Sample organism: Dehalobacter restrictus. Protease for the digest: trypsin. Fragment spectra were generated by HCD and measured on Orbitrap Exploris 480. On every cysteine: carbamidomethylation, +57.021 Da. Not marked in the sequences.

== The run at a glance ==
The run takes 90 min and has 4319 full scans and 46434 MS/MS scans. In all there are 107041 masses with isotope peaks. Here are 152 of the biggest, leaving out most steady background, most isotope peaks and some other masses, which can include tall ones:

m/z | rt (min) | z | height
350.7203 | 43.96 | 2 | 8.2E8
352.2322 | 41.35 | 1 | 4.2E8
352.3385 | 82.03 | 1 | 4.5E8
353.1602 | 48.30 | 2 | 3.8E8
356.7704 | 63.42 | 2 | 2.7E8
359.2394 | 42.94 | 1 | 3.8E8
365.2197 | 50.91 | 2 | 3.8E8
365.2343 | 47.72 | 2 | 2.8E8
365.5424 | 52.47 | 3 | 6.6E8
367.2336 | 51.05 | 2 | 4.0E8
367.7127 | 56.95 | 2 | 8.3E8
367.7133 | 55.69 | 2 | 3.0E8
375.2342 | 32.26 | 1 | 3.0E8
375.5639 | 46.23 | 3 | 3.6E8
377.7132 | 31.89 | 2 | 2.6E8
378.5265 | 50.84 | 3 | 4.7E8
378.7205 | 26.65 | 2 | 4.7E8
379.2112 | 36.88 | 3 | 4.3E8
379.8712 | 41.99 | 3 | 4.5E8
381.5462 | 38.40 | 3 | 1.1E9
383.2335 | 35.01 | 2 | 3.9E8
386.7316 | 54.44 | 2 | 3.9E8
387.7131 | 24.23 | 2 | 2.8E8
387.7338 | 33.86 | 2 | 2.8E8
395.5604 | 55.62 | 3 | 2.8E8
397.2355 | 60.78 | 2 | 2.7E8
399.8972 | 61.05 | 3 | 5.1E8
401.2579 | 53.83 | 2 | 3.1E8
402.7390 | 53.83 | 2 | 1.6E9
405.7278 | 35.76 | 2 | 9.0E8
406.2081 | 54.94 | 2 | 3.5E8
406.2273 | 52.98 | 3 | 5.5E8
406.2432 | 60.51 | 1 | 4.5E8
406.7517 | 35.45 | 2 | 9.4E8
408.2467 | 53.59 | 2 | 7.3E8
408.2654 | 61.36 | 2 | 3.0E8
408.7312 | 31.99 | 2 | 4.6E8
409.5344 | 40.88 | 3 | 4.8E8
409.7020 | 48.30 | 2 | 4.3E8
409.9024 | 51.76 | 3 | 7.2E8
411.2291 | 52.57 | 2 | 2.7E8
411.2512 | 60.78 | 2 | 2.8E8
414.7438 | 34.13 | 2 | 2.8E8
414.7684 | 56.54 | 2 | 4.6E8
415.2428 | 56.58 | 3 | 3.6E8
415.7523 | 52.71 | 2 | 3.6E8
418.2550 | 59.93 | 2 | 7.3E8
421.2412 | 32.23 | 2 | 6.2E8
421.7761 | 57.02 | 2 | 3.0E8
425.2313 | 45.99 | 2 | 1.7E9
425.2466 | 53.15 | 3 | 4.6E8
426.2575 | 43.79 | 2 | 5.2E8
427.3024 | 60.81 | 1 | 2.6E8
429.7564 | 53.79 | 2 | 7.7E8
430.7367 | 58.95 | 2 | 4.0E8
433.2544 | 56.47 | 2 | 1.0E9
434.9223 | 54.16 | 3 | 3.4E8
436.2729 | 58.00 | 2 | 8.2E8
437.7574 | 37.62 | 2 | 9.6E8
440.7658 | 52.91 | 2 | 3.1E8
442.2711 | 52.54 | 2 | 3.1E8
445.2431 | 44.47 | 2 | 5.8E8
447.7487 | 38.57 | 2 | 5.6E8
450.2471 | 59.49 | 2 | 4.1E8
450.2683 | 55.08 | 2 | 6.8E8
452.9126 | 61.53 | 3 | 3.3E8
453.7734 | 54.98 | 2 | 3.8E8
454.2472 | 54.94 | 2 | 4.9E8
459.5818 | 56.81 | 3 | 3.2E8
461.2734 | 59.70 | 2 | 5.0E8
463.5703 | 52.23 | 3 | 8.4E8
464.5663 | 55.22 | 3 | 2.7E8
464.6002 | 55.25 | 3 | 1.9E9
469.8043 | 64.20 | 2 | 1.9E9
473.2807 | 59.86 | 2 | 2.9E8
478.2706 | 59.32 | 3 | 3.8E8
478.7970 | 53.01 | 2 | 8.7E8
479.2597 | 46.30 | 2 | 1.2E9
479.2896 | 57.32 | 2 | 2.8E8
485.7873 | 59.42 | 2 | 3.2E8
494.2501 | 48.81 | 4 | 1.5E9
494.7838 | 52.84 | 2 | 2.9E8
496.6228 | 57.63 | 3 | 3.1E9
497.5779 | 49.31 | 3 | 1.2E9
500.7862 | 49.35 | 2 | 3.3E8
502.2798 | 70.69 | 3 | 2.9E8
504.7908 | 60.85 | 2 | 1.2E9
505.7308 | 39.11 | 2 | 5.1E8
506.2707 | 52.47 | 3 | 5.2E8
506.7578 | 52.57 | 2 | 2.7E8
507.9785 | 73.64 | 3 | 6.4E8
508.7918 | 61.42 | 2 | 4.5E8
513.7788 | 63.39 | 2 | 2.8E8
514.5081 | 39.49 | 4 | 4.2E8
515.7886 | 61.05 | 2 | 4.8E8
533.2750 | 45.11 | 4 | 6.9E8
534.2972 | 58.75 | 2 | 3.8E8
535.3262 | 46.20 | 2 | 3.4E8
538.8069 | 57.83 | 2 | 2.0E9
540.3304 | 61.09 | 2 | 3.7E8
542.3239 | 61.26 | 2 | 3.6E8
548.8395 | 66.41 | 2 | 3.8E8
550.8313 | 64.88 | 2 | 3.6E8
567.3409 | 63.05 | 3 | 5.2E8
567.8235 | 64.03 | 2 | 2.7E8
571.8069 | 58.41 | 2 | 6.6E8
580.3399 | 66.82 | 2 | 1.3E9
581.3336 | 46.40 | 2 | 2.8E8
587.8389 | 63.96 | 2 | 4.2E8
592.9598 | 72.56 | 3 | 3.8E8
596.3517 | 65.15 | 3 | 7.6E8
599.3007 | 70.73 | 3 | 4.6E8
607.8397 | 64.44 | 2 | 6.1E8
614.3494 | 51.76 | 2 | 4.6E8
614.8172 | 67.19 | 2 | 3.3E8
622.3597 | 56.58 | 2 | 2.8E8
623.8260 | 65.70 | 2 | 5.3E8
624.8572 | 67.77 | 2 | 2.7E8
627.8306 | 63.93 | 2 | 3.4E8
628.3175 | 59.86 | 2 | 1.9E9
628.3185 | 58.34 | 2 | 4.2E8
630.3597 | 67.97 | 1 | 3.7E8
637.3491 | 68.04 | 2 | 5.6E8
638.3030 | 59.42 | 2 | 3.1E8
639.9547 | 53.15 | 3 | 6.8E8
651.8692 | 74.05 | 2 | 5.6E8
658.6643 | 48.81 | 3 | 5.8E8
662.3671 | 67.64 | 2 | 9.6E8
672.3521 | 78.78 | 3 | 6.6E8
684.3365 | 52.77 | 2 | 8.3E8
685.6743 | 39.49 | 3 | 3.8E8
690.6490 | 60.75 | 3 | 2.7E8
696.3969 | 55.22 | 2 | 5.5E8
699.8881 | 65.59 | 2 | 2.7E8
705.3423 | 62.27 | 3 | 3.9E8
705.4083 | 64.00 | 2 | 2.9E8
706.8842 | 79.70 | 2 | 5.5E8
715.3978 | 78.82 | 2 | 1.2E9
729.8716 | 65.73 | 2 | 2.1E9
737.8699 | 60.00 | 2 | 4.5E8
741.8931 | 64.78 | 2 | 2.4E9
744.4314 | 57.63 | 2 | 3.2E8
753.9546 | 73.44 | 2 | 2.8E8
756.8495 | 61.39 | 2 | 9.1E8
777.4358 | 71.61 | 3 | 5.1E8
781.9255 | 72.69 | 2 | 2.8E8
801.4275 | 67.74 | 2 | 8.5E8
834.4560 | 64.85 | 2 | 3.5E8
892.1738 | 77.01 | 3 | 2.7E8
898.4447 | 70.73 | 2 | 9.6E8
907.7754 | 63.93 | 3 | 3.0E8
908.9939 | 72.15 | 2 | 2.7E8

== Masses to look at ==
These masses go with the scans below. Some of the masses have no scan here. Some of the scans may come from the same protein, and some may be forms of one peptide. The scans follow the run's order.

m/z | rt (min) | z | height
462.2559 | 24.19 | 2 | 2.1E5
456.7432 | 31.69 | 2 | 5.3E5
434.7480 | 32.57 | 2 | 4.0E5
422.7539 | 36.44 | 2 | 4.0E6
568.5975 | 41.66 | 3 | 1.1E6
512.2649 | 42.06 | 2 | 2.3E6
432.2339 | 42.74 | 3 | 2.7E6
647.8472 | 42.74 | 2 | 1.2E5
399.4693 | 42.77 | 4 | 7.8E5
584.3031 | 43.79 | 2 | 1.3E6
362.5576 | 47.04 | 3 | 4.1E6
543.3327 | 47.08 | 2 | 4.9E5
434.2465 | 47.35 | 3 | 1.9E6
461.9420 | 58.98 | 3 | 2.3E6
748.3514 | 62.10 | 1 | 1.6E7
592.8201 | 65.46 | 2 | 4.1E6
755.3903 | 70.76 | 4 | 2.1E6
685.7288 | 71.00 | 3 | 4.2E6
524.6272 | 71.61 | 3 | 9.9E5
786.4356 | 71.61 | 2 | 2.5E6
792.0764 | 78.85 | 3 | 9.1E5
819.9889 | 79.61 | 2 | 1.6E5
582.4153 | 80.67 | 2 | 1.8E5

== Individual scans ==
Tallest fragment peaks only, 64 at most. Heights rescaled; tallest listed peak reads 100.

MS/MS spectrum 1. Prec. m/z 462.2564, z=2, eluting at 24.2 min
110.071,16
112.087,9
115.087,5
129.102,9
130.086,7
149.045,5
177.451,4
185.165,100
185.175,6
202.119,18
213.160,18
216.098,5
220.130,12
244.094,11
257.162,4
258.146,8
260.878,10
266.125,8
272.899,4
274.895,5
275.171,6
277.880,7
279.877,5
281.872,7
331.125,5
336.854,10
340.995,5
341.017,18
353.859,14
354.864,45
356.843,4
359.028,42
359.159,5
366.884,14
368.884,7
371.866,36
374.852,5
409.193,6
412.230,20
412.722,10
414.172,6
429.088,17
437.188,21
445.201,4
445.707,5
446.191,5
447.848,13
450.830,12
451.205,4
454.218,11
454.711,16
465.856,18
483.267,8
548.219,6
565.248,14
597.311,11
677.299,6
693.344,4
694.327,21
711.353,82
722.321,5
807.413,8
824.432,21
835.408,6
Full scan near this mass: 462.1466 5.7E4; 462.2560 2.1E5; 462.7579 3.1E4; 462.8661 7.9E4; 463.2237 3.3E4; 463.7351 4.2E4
Peptide: VINNAHQK
Est. probability: 99%
From: MBL fold metallo-hydrolase (GQ588_07485, A0A857DGP1)
Labelled peaks:
m/z 110.071: Imm-H
m/z 129.102: y1-H2O
m/z 130.086: y1-NH3
m/z 185.165: a2
m/z 213.160: b2
m/z 257.162: y2-H2O
m/z 258.146: y2-NH3
m/z 275.171: y2
m/z 412.230: y3
m/z 412.722: y7++
m/z 437.188: int. NNAH
m/z 451.205: int. NAHQ
m/z 483.267: y4
m/z 597.311: y5
m/z 694.327: y6-NH3
m/z 711.353: y6
m/z 807.413: y7-NH3
m/z 824.432: y7

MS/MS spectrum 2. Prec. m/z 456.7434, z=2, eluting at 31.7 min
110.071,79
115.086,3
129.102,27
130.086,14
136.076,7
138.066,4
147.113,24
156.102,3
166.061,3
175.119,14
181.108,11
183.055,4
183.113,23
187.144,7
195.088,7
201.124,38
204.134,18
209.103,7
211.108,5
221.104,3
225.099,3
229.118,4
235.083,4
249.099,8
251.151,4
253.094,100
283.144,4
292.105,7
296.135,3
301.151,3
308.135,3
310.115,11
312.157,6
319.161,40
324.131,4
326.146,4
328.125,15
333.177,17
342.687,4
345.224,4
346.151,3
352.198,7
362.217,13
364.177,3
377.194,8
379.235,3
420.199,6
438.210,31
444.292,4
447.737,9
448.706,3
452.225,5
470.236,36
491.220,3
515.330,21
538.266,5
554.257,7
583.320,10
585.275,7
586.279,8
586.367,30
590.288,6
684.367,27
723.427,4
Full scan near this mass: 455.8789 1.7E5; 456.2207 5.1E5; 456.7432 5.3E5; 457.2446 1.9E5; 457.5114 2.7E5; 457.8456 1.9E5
Peptide: EVTIHGEK
Est. probability: 99%
From: MBL fold metallo-hydrolase (GQ588_07485, A0A857DGP1)
Labelled peaks:
m/z 110.071: Imm-H
m/z 129.102: y1-H2O
m/z 130.086: y1-NH3
m/z 147.113: y1
m/z 201.124: a2
m/z 211.108: b2-H2O
m/z 229.118: b2
m/z 312.157: b3-H2O
m/z 324.131: int. HGE
m/z 333.177: y3
m/z 342.687: y6++
m/z 352.198: int. TIH
m/z 447.737: parent-H2O++
m/z 452.225: y4-H2O
m/z 470.236: y4
m/z 583.320: y5
m/z 684.367: y6

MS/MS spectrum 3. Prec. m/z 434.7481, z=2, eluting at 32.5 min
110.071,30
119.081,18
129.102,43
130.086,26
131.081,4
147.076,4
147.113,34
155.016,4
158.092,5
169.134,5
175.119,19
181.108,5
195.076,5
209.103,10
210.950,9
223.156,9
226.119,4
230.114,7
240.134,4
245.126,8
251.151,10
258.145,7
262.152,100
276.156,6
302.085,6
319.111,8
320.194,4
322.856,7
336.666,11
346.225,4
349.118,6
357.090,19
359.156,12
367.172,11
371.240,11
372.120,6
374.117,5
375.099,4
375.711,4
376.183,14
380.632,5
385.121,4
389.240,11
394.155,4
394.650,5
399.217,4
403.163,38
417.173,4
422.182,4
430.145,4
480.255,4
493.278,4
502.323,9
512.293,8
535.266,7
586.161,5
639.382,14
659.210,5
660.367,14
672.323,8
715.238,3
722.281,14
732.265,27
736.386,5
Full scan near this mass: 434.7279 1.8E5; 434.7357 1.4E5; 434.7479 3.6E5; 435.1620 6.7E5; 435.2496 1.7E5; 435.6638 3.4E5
Peptide: TQHILEK
Est. probability: 99%
From: Formate acetyltransferase (pflB, A0A857DI84)
Labelled peaks:
m/z 110.071: Imm-H
m/z 129.102: y1-H2O
m/z 130.086: y1-NH3
m/z 147.113: y1
m/z 230.114: b2
m/z 258.145: y2-H2O
m/z 276.156: y2
m/z 320.194: y5++
m/z 367.172: b3
m/z 375.711: y6-NH3++
m/z 389.240: y3
m/z 480.255: b4
m/z 493.278: int. HILE
m/z 502.323: y4
m/z 639.382: y5

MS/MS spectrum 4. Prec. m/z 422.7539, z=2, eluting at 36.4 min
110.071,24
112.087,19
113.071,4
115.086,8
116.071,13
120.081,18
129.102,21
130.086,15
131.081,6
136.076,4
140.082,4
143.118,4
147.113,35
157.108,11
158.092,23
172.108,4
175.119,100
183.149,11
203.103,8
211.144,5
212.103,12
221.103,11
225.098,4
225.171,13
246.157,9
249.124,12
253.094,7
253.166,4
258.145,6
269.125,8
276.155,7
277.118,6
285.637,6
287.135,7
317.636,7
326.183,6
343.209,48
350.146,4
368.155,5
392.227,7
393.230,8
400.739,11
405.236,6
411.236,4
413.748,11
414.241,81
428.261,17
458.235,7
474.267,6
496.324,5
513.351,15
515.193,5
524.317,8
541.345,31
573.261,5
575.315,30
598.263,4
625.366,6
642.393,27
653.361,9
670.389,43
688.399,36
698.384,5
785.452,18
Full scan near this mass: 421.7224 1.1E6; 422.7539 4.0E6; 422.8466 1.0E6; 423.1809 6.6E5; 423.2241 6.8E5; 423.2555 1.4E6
Peptide: RLTGLER
Est. probability: 99%
From: DNA gyrase subunit A (gyrA, A0A857DF75)
Labelled peaks:
m/z 112.087: Imm-R-NH3
m/z 157.108: y1-H2O
m/z 158.092: y1-NH3
m/z 175.119: y1
m/z 253.166: b2-NH3
m/z 287.135: y2-NH3
m/z 411.236: b4-NH3
m/z 413.748: parent-H2O++
m/z 414.241: parent-NH3++
m/z 428.261: b4
m/z 474.267: y4
m/z 513.351: a5
m/z 524.317: b5-NH3
m/z 541.345: b5
m/z 575.315: y5
m/z 642.393: a6
m/z 653.361: b6-NH3
m/z 670.389: b6
m/z 688.399: y6
Probable co-eluting peptide: TEHM(ox)FM(ox)DPAR (3+, m/z 422.85): y2 246.157, y3 343.209, b3 368.155, y4 458.235, b4 515.193

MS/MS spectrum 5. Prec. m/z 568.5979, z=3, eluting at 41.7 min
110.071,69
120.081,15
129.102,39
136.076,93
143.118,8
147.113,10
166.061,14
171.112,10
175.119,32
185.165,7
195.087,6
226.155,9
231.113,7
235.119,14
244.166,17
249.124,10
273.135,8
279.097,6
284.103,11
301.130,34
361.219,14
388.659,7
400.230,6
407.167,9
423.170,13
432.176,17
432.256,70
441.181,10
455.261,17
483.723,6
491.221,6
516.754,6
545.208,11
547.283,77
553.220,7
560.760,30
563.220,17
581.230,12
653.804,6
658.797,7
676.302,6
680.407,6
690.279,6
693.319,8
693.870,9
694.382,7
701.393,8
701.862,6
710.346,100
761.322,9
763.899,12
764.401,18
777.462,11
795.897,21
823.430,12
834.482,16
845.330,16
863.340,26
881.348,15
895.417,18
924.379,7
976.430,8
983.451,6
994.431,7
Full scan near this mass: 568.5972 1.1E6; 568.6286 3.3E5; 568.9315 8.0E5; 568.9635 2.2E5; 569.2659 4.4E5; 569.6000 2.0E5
Peptide: YHPHGDSSIYDASVR
Est. probability: 99%
From: DNA gyrase subunit A (gyrA, A0A857DF75)
Labelled peaks:
m/z 110.071: Imm-H
m/z 136.076: Imm-Y
m/z 175.119: y1
m/z 195.087: int. HG
m/z 235.119: int. HP
m/z 273.135: a2
m/z 279.097: int. YD
m/z 301.130: b2
m/z 361.219: y3
m/z 388.659: b7-H2O++
m/z 407.167: int. PHGD
m/z 432.176: b8-H2O++
m/z 432.256: y4
m/z 441.181: b8++
m/z 547.283: y5
m/z 581.230: int. PHGDSS
m/z 653.804: y12++
m/z 693.319: y6-NH3
m/z 710.346: y6
m/z 823.430: y7
m/z 863.340: b8-H2O
m/z 881.348: b8
m/z 976.430: b9-H2O
m/z 994.431: b9
Probable co-eluting peptide: EFYNSHYAHSCMR (3+, m/z 567.90): y4 553.220, y5 690.279, y6 761.322, y7 924.379

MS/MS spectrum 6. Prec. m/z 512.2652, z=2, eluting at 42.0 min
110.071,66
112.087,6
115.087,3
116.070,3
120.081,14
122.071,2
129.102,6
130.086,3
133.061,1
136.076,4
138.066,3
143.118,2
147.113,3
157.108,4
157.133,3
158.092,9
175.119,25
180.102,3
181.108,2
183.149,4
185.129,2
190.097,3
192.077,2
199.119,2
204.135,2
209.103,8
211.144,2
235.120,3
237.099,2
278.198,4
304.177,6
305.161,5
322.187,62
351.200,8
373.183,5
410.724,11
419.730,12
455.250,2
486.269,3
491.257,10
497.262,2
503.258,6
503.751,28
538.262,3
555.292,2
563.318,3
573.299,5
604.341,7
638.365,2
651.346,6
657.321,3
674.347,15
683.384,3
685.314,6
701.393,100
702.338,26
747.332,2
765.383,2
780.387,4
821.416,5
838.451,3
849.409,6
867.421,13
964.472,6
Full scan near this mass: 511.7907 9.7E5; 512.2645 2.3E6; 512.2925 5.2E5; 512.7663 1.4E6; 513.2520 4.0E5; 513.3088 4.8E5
Peptide: RSELSEFR
Est. probability: 99%
From: DNA gyrase subunit A (gyrA, A0A857DF75)
Labelled peaks:
m/z 112.087: Imm-R-NH3
m/z 120.081: Imm-F
m/z 157.108: y1-H2O
m/z 158.092: y1-NH3
m/z 175.119: y1
m/z 304.177: y2-H2O
m/z 305.161: y2-NH3
m/z 322.187: y2
m/z 373.183: b3
m/z 486.269: b4
m/z 503.258: parent-H2O++
m/z 503.751: parent-NH3++
m/z 538.262: y4
m/z 555.292: b5-H2O
m/z 573.299: b5
m/z 651.346: y5
m/z 674.347: a6
m/z 685.314: b6-NH3
m/z 702.338: b6
m/z 780.387: y6
m/z 821.416: a7
m/z 849.409: b7
m/z 867.421: y7

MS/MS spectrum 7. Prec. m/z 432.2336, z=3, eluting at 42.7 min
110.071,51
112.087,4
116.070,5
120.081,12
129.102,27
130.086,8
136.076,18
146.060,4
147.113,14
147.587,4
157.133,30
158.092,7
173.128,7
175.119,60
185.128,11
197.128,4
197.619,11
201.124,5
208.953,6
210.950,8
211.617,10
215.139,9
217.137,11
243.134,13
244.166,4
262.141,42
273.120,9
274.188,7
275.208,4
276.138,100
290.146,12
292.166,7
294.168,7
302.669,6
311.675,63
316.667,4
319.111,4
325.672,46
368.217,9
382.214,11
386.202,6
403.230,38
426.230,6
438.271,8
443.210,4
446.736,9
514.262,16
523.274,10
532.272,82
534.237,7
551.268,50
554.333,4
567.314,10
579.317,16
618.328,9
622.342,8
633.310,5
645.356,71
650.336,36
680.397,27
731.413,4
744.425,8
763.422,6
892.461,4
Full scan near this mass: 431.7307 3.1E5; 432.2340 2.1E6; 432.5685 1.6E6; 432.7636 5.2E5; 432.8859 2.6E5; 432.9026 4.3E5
Peptide: HRQEVLELDR
Est. probability: 99%
From: FlgN protein (GQ588_11665, A0A857DKZ0)
Labelled peaks:
m/z 110.071: Imm-H
m/z 112.087: Imm-R-NH3
m/z 147.587: b2++
m/z 158.092: y1-NH3
m/z 175.119: y1
m/z 211.617: b3++
m/z 215.139: int. LE-CO
m/z 243.134: int. LE
m/z 273.120: y2-NH3
m/z 276.138: b4++
m/z 290.146: y2
m/z 294.168: b2
m/z 316.667: b5-H2O++
m/z 325.672: b5++
m/z 382.214: b6++
m/z 386.202: y3-NH3
m/z 403.230: y3
m/z 426.230: parent-H2O+++
m/z 446.736: b7++
m/z 514.262: y4-H2O
m/z 523.274: a4
m/z 532.272: y4
m/z 534.237: b4-NH3
m/z 551.268: b4
m/z 579.317: y9++
m/z 622.342: a5
m/z 633.310: b5-NH3
m/z 645.356: y5
m/z 650.336: b5
m/z 744.425: y6
m/z 763.422: b6
m/z 892.461: b7

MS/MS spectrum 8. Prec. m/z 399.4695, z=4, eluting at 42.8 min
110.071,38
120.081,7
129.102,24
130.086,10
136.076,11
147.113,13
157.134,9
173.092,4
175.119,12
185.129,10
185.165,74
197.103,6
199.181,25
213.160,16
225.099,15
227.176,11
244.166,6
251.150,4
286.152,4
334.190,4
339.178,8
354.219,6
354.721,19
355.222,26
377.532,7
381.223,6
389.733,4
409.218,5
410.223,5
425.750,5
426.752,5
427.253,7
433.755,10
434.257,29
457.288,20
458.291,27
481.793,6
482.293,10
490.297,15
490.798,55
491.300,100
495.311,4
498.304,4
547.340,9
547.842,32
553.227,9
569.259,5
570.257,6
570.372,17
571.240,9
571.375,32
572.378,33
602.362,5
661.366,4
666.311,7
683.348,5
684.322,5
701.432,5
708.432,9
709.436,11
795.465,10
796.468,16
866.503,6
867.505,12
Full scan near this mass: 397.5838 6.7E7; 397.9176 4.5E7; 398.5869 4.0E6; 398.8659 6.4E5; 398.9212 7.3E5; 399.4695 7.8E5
Peptide: KAEDEAHIVEGLRK
Est. probability: 60%
From: DNA gyrase subunit A (gyrA, A0A857DF75), if the peptide is right
Labelled peaks:
m/z 110.071: Imm-H
m/z 129.102: y1-H2O
m/z 130.086: y1-NH3
m/z 147.113: y1
m/z 602.362: y5
m/z 701.432: y6

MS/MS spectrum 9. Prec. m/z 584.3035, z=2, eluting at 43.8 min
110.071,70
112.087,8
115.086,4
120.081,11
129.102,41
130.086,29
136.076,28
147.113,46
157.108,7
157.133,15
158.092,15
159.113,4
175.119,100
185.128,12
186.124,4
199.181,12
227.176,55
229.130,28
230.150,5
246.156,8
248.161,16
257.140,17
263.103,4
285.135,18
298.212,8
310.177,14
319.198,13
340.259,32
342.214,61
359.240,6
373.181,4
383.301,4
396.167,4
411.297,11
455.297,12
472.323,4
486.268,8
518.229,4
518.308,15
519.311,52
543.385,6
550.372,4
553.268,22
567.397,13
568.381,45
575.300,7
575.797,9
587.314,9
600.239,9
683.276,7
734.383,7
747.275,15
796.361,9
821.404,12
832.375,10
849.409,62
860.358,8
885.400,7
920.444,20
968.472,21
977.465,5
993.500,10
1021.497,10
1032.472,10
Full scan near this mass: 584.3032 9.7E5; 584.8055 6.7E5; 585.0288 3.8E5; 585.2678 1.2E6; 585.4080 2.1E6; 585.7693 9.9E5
Peptide: RSEITFDATK
Est. probability: 99%
From: DNA gyrase subunit A (gyrA, A0A857DF75)
Labelled peaks:
m/z 112.087: Imm-R-NH3
m/z 120.081: Imm-F
m/z 129.102: y1-H2O
m/z 130.086: y1-NH3
m/z 147.113: y1
m/z 230.150: y2-H2O
m/z 248.161: y2
m/z 319.198: y3
m/z 373.181: b3
m/z 486.268: b4
m/z 575.300: parent-H2O++
m/z 575.797: parent-H2O++ isotope
m/z 587.314: b5
m/z 734.383: b6
m/z 832.375: b7-NH3
m/z 849.409: b7
m/z 920.444: b8
m/z 993.500: a9
m/z 1021.497: b9
Probable co-eluting peptide: HFEEGM(ox)LYK (2+, m/z 585.27): b2 285.135, y2 310.177, b5 600.239, b6 747.275, b7 860.358, y7 885.400, y8 1032.472

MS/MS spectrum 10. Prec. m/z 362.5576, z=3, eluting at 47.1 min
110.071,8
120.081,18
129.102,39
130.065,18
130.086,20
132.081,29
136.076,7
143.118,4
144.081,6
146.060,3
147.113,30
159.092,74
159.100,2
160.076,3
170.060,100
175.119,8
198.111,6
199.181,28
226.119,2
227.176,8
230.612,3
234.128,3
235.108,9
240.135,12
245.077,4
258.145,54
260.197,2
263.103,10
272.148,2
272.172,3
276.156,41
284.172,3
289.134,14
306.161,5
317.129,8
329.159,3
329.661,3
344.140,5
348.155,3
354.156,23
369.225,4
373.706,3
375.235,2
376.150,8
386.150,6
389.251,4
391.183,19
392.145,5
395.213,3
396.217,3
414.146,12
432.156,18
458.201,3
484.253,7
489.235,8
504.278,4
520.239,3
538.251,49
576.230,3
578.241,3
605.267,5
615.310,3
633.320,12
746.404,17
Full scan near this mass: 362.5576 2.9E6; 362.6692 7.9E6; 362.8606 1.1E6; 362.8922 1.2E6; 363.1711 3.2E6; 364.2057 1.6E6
Peptide: ILIIEDNKK
Est. probability: 99%
From: Stage 0 sporulation protein A homolog (GQ588_03750, A0A857DH54)
Labelled peaks:
m/z 129.102: y1-H2O
m/z 130.086: y1-NH3
m/z 147.113: y1
m/z 199.181: a2
m/z 227.176: b2
m/z 373.706: y6++
m/z 389.251: y3
m/z 504.278: y4
m/z 615.310: y5-H2O
m/z 633.320: y5
m/z 746.404: y6

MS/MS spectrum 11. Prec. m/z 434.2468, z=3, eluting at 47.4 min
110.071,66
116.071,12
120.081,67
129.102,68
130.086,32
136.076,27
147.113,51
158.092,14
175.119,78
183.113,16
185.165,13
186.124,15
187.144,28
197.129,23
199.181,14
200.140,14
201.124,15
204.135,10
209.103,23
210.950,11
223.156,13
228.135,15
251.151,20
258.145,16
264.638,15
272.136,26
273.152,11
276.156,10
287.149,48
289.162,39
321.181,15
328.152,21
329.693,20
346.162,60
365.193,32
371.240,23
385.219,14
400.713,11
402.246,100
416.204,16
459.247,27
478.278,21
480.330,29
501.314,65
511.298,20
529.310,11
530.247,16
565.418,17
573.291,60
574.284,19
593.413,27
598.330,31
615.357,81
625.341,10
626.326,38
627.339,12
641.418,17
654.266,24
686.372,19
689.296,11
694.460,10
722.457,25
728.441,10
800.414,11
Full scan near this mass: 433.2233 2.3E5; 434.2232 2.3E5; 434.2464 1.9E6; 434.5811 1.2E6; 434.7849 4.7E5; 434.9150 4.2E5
Peptide: AHHININVLNR
Est. probability: 99%
From: Formate acetyltransferase (pflB, A0A857DI84)
Labelled peaks:
m/z 110.071: Imm-H
m/z 158.092: y1-NH3
m/z 175.119: y1
m/z 200.140: int. IN-CO
m/z 209.103: b2
m/z 223.156: int. HI-CO
m/z 228.135: int. IN
m/z 251.151: int. HI
m/z 272.136: y2-NH3
m/z 287.149: b5++
m/z 289.162: y2
m/z 328.152: b3-H2O
m/z 346.162: b3
m/z 365.193: int. HIN
m/z 385.219: y3-NH3
m/z 400.713: b7++
m/z 402.246: y3
m/z 459.247: b4
m/z 478.278: int. HINI
m/z 501.314: y4
m/z 573.291: b5
m/z 598.330: y5-NH3
m/z 615.357: y5
m/z 686.372: b6
m/z 728.441: y6
m/z 800.414: b7

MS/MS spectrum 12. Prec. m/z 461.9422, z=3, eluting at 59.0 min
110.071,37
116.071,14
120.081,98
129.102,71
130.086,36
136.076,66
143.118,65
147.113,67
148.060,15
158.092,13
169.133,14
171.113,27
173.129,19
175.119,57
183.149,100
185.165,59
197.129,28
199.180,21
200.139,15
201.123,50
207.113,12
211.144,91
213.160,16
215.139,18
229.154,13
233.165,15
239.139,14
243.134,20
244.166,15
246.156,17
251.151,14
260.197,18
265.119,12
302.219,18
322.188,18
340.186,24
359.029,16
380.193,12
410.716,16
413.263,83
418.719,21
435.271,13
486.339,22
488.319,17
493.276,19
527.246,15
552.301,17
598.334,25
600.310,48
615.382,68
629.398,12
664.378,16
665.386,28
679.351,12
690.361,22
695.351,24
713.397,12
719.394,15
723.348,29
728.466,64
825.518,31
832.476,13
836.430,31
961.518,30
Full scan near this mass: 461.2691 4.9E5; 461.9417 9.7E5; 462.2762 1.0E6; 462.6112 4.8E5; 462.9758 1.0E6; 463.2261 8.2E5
Peptide: VLPIEISDELKK
Est. probability: 85%
From: DNA gyrase subunit A (gyrA, A0A857DF75)
Labelled peaks:
m/z 129.102: y1-H2O
m/z 130.086: y1-NH3
m/z 147.113: y1
m/z 185.165: a2
m/z 213.160: b2
m/z 719.394: y6
m/z 832.476: y7
m/z 961.518: y8

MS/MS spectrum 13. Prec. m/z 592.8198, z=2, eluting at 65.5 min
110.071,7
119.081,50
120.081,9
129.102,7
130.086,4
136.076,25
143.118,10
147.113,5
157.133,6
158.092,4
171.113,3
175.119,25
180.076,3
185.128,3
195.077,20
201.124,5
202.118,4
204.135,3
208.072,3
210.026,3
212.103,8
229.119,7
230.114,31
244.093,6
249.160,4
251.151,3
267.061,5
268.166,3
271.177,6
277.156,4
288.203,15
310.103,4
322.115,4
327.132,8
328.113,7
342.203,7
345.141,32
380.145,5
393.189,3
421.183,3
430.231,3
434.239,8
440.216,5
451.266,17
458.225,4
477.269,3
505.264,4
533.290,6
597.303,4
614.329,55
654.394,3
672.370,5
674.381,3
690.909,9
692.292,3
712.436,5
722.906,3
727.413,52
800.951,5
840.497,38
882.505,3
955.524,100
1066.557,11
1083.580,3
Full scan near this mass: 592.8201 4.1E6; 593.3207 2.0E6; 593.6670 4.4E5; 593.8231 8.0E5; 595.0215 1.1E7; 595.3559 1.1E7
Peptide: TQDLLYYLR
Est. probability: 99%
From: MBL fold metallo-hydrolase (GQ588_07485, A0A857DGP1)
Labelled peaks:
m/z 136.076: Imm-Y
m/z 158.092: y1-NH3
m/z 175.119: y1
m/z 201.124: int. DL-CO
m/z 202.118: a2
m/z 212.103: b2-H2O
m/z 229.119: int. DL
m/z 230.114: b2
m/z 244.093: int. QD
m/z 249.160: int. LY-CO
m/z 271.177: y2-NH3
m/z 277.156: int. LY
m/z 288.203: y2
m/z 327.132: b3-H2O
m/z 328.113: b3-NH3
m/z 342.203: int. DLL
m/z 345.141: b3
m/z 430.231: a4
m/z 434.239: y3-NH3
m/z 440.216: b4-H2O
m/z 451.266: y3
m/z 458.225: b4
m/z 505.264: int. DLLY
m/z 533.290: y8-H2O++
m/z 597.303: y4-NH3
m/z 614.329: y4
m/z 727.413: y5
m/z 840.497: y6
m/z 955.524: y7
m/z 1066.557: y8-NH3
m/z 1083.580: y8

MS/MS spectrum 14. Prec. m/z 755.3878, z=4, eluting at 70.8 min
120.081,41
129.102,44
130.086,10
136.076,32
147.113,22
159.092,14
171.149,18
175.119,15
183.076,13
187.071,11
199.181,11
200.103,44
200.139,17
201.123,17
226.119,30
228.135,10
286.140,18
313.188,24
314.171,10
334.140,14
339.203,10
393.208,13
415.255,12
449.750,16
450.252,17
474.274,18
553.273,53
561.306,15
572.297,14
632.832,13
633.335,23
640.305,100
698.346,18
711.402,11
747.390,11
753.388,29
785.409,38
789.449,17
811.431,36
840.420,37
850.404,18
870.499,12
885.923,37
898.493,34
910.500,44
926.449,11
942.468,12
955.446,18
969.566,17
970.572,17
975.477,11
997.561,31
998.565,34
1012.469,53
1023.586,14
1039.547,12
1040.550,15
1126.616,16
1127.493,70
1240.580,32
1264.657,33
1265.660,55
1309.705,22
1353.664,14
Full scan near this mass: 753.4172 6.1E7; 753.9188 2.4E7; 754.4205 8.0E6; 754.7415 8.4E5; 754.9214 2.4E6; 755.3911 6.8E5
Peptide: AAGGNAEHLILVHGEDDAIQAFSSLVQQK
Est. probability: 60%
From: MBL fold metallo-hydrolase (GQ588_07485, A0A857DGP1), if the peptide is right
Labelled peaks:
m/z 120.081: Imm-F
m/z 129.102: y1-H2O
m/z 130.086: y1-NH3
m/z 147.113: y1
m/z 200.103: b3
m/z 633.335: b13-H2O++
m/z 789.449: y7
m/z 850.404: b17++
m/z 885.923: b18++
m/z 942.468: b19++
Probable co-eluting peptide: MDGVNSYYMDINNWSPVMK (3+, m/z 755.33): y4 474.274, y5 561.306, y6 747.390, y8 975.477

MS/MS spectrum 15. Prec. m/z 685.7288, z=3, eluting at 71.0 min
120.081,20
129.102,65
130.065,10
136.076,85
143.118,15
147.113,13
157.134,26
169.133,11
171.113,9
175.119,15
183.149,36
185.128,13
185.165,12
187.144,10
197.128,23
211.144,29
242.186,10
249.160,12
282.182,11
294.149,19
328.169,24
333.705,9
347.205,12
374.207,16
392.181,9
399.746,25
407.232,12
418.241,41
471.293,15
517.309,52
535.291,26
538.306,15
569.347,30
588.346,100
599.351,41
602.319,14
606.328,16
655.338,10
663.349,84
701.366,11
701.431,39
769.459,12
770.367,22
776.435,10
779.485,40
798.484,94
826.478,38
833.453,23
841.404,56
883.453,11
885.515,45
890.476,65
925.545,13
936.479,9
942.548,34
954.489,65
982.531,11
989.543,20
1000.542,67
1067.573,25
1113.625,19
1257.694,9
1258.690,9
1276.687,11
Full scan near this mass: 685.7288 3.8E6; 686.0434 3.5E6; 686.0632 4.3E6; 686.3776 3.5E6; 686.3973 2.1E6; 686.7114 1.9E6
Peptide: KIPVMPIYIDSPLAVAATR
Est. probability: 99%
From: MBL fold metallo-hydrolase (GQ588_07485, A0A857DGP1)
Labelled peaks:
m/z 136.076: Imm-Y
m/z 143.118: int. AV-CO
m/z 169.133: int. PV-CO
m/z 171.113: int. AV
m/z 175.119: y1
m/z 197.128: int. PV
m/z 211.144: b4-NH3++
m/z 242.186: b2
m/z 282.182: int. PLA
m/z 328.169: int. PVM
m/z 333.705: b6++
m/z 347.205: y3
m/z 374.207: int. PIY
m/z 392.181: int. YID
m/z 399.746: y8++
m/z 418.241: y4
m/z 517.309: y5
m/z 538.306: int. PVMPI
m/z 569.347: b5
m/z 588.346: y6
m/z 602.319: int. PIYID
m/z 701.366: int. PVMPIY
m/z 701.431: y7
m/z 779.485: b7
m/z 798.484: y8
m/z 885.515: y9
m/z 942.548: b8
m/z 982.531: y10-H2O
m/z 1000.542: y10
m/z 1113.625: y11
m/z 1257.694: b11
m/z 1258.690: y12-H2O
m/z 1276.687: y12
Probable co-eluting peptide: ALGGEQVDAILVGGIGAGALM(ox)K (3+, m/z 686.04): y1 147.113, b2 185.128, y2 294.149, y3 407.232, y5 535.291, y6 606.328, b7 655.338, y7 663.349, b8 770.367, y8 776.435, y9 833.453, b9 841.404, y10 890.476, b10 954.489, y11 989.543, b11 1067.573

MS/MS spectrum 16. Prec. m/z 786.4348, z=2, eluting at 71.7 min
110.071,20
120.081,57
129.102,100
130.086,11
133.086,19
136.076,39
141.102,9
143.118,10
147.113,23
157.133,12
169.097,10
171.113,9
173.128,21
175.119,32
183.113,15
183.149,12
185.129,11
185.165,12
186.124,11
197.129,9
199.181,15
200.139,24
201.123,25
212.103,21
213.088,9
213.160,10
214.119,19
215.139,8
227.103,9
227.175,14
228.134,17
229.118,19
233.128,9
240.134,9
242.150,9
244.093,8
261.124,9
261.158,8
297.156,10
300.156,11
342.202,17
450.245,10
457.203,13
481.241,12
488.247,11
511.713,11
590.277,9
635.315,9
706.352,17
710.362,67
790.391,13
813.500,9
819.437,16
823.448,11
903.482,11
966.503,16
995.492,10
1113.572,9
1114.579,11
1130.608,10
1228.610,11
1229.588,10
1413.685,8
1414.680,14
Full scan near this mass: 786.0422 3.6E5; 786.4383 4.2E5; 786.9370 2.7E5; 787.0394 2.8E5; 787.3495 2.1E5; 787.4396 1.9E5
Peptide: GTAIVNLLSLAQDEK
Est. probability: 90%
From: DNA gyrase subunit A (gyrA, A0A857DF75)
Labelled peaks:
m/z 129.102: y1-H2O
m/z 130.086: y1-NH3
m/z 147.113: y1
m/z 212.103: b3-H2O
m/z 590.277: y5
m/z 790.391: y7
m/z 903.482: y8
m/z 1113.572: y10-NH3
m/z 1114.579: y10-NH3 isotope
m/z 1130.608: y10

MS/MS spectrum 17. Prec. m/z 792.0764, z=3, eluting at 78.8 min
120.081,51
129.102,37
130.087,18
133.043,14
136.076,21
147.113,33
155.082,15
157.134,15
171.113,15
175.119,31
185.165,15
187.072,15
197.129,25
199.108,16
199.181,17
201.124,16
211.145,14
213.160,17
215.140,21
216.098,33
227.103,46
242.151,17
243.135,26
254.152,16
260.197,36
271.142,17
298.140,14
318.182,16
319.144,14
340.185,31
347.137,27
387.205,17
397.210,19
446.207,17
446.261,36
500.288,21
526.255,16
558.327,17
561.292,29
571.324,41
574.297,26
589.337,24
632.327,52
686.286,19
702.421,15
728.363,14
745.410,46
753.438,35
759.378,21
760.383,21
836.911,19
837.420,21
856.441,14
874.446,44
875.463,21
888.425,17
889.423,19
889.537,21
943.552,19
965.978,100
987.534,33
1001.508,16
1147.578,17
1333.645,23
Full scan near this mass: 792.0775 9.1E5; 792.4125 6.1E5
Peptide: FGIASIIPELGECLEIADGEIK
Est. probability: 99%
From: MBL fold metallo-hydrolase (GQ588_07485, A0A857DGP1)
Labelled peaks:
m/z 120.081: Imm-F
m/z 129.102: y1-H2O
m/z 130.087: y1-NH3
m/z 133.043: Imm-C(cam)
m/z 147.113: y1
m/z 242.151: int. GIA
m/z 260.197: y2
m/z 318.182: b3
m/z 340.185: int. IPE
m/z 397.210: int. PELG
m/z 446.261: y4
m/z 526.255: int. PELGE
m/z 561.292: y5
m/z 571.324: b6-H2O
m/z 574.297: y10++
m/z 589.337: b6
m/z 632.327: y6
m/z 686.286: int. PELGEC
m/z 702.421: b7
m/z 745.410: y7
m/z 836.911: y15++
m/z 837.420: y15++ isotope
m/z 856.441: y8-H2O
m/z 874.446: y8
m/z 987.534: y9
m/z 1147.578: y10
m/z 1333.645: y12

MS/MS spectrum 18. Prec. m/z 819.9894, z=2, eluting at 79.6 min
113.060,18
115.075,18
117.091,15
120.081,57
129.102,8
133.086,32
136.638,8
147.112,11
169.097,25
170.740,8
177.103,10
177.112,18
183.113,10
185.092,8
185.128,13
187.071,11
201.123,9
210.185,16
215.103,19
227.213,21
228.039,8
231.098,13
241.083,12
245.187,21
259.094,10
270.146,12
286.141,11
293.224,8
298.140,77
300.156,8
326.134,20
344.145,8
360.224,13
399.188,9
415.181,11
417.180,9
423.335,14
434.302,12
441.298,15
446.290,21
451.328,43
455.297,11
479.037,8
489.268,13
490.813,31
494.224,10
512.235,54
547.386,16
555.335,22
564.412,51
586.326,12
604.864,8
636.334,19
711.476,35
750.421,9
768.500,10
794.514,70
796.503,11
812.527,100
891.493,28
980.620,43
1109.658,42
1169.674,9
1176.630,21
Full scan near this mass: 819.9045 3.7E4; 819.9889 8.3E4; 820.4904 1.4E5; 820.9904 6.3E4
Peptide: no reliable match

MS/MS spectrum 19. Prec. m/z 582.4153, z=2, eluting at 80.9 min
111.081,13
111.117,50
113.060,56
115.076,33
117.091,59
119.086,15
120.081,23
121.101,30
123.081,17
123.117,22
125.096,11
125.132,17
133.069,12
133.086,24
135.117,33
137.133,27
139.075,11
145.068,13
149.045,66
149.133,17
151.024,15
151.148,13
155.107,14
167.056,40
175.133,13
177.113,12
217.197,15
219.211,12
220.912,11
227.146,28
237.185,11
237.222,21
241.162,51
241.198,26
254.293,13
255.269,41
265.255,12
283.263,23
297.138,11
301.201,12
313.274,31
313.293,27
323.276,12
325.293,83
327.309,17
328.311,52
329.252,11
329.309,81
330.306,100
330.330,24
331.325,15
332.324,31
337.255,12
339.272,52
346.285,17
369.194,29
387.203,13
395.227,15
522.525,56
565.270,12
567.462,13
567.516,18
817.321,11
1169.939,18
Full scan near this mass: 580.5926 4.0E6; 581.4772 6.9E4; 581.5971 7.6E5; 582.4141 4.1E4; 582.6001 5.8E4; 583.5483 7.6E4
Peptide: unidentified

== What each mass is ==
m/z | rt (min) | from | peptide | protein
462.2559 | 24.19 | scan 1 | VINNAHQK | MBL fold metallo-hydrolase (A0A857DGP1)
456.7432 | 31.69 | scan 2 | EVTIHGEK | MBL fold metallo-hydrolase (A0A857DGP1)
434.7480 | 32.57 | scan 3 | TQHILEK | pflB
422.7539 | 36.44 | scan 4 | RLTGLER | gyrA
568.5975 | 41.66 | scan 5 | YHPHGDSSIYDASVR | gyrA
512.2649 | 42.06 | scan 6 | RSELSEFR | gyrA
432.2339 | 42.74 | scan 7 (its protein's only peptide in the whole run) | HRQEVLELDR | FlgN protein (A0A857DKZ0) (rests on one peptide)
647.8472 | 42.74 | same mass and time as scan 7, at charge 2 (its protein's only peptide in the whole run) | HRQEVLELDR | FlgN protein (A0A857DKZ0) (rests on one peptide)
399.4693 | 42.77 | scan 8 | KAEDEAHIVEGLRK (uncertain) | gyrA, if the peptide is right
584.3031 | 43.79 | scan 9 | RSEITFDATK | gyrA
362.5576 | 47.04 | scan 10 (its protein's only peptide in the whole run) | ILIIEDNKK | Stage 0 sporulation protein A homolog (A0A857DH54) (rests on one peptide)
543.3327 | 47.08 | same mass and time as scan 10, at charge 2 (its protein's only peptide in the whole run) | ILIIEDNKK | Stage 0 sporulation protein A homolog (A0A857DH54) (rests on one peptide)
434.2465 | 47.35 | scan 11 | AHHININVLNR | pflB
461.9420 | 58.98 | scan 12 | VLPIEISDELKK | gyrA
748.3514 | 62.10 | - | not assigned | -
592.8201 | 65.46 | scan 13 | TQDLLYYLR | MBL fold metallo-hydrolase (A0A857DGP1)
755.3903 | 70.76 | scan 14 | AAGGNAEHLILVHGEDDAIQAFSSLVQQK (uncertain) | MBL fold metallo-hydrolase (A0A857DGP1), if the peptide is right
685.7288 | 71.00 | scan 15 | KIPVMPIYIDSPLAVAATR | MBL fold metallo-hydrolase (A0A857DGP1)
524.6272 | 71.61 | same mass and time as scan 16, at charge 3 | GTAIVNLLSLAQDEK | gyrA
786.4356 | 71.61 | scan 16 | GTAIVNLLSLAQDEK | gyrA
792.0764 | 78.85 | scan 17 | FGIASIIPELGECLEIADGEIK | MBL fold metallo-hydrolase (A0A857DGP1)
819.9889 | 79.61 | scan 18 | not assigned | -
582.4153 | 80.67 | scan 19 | not assigned | -

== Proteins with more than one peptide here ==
- Scans 1, 2, 13, 15 and 17: 5 peptides of MBL fold metallo-hydrolase (GQ588_07485, A0A857DGP1). These scans cover residues 244-251, 265-273, 280-298, 396-403 and 460-481 of its 582 residues. Scan 14 may belong here too.
- Scans 3 and 11: 2 peptides of Formate acetyltransferase (pflB, A0A857DI84). These scans cover residues 46-52 and 687-697 of its 744 residues.
- Scans 4, 5, 6, 9, 12 and 16: 6 peptides of DNA gyrase subunit A (gyrA, A0A857DF75). These scans cover residues 10-21, 79-93, 440-446, 493-502, 591-605 and 733-740 of its 822 residues. Scan 8 may belong here too.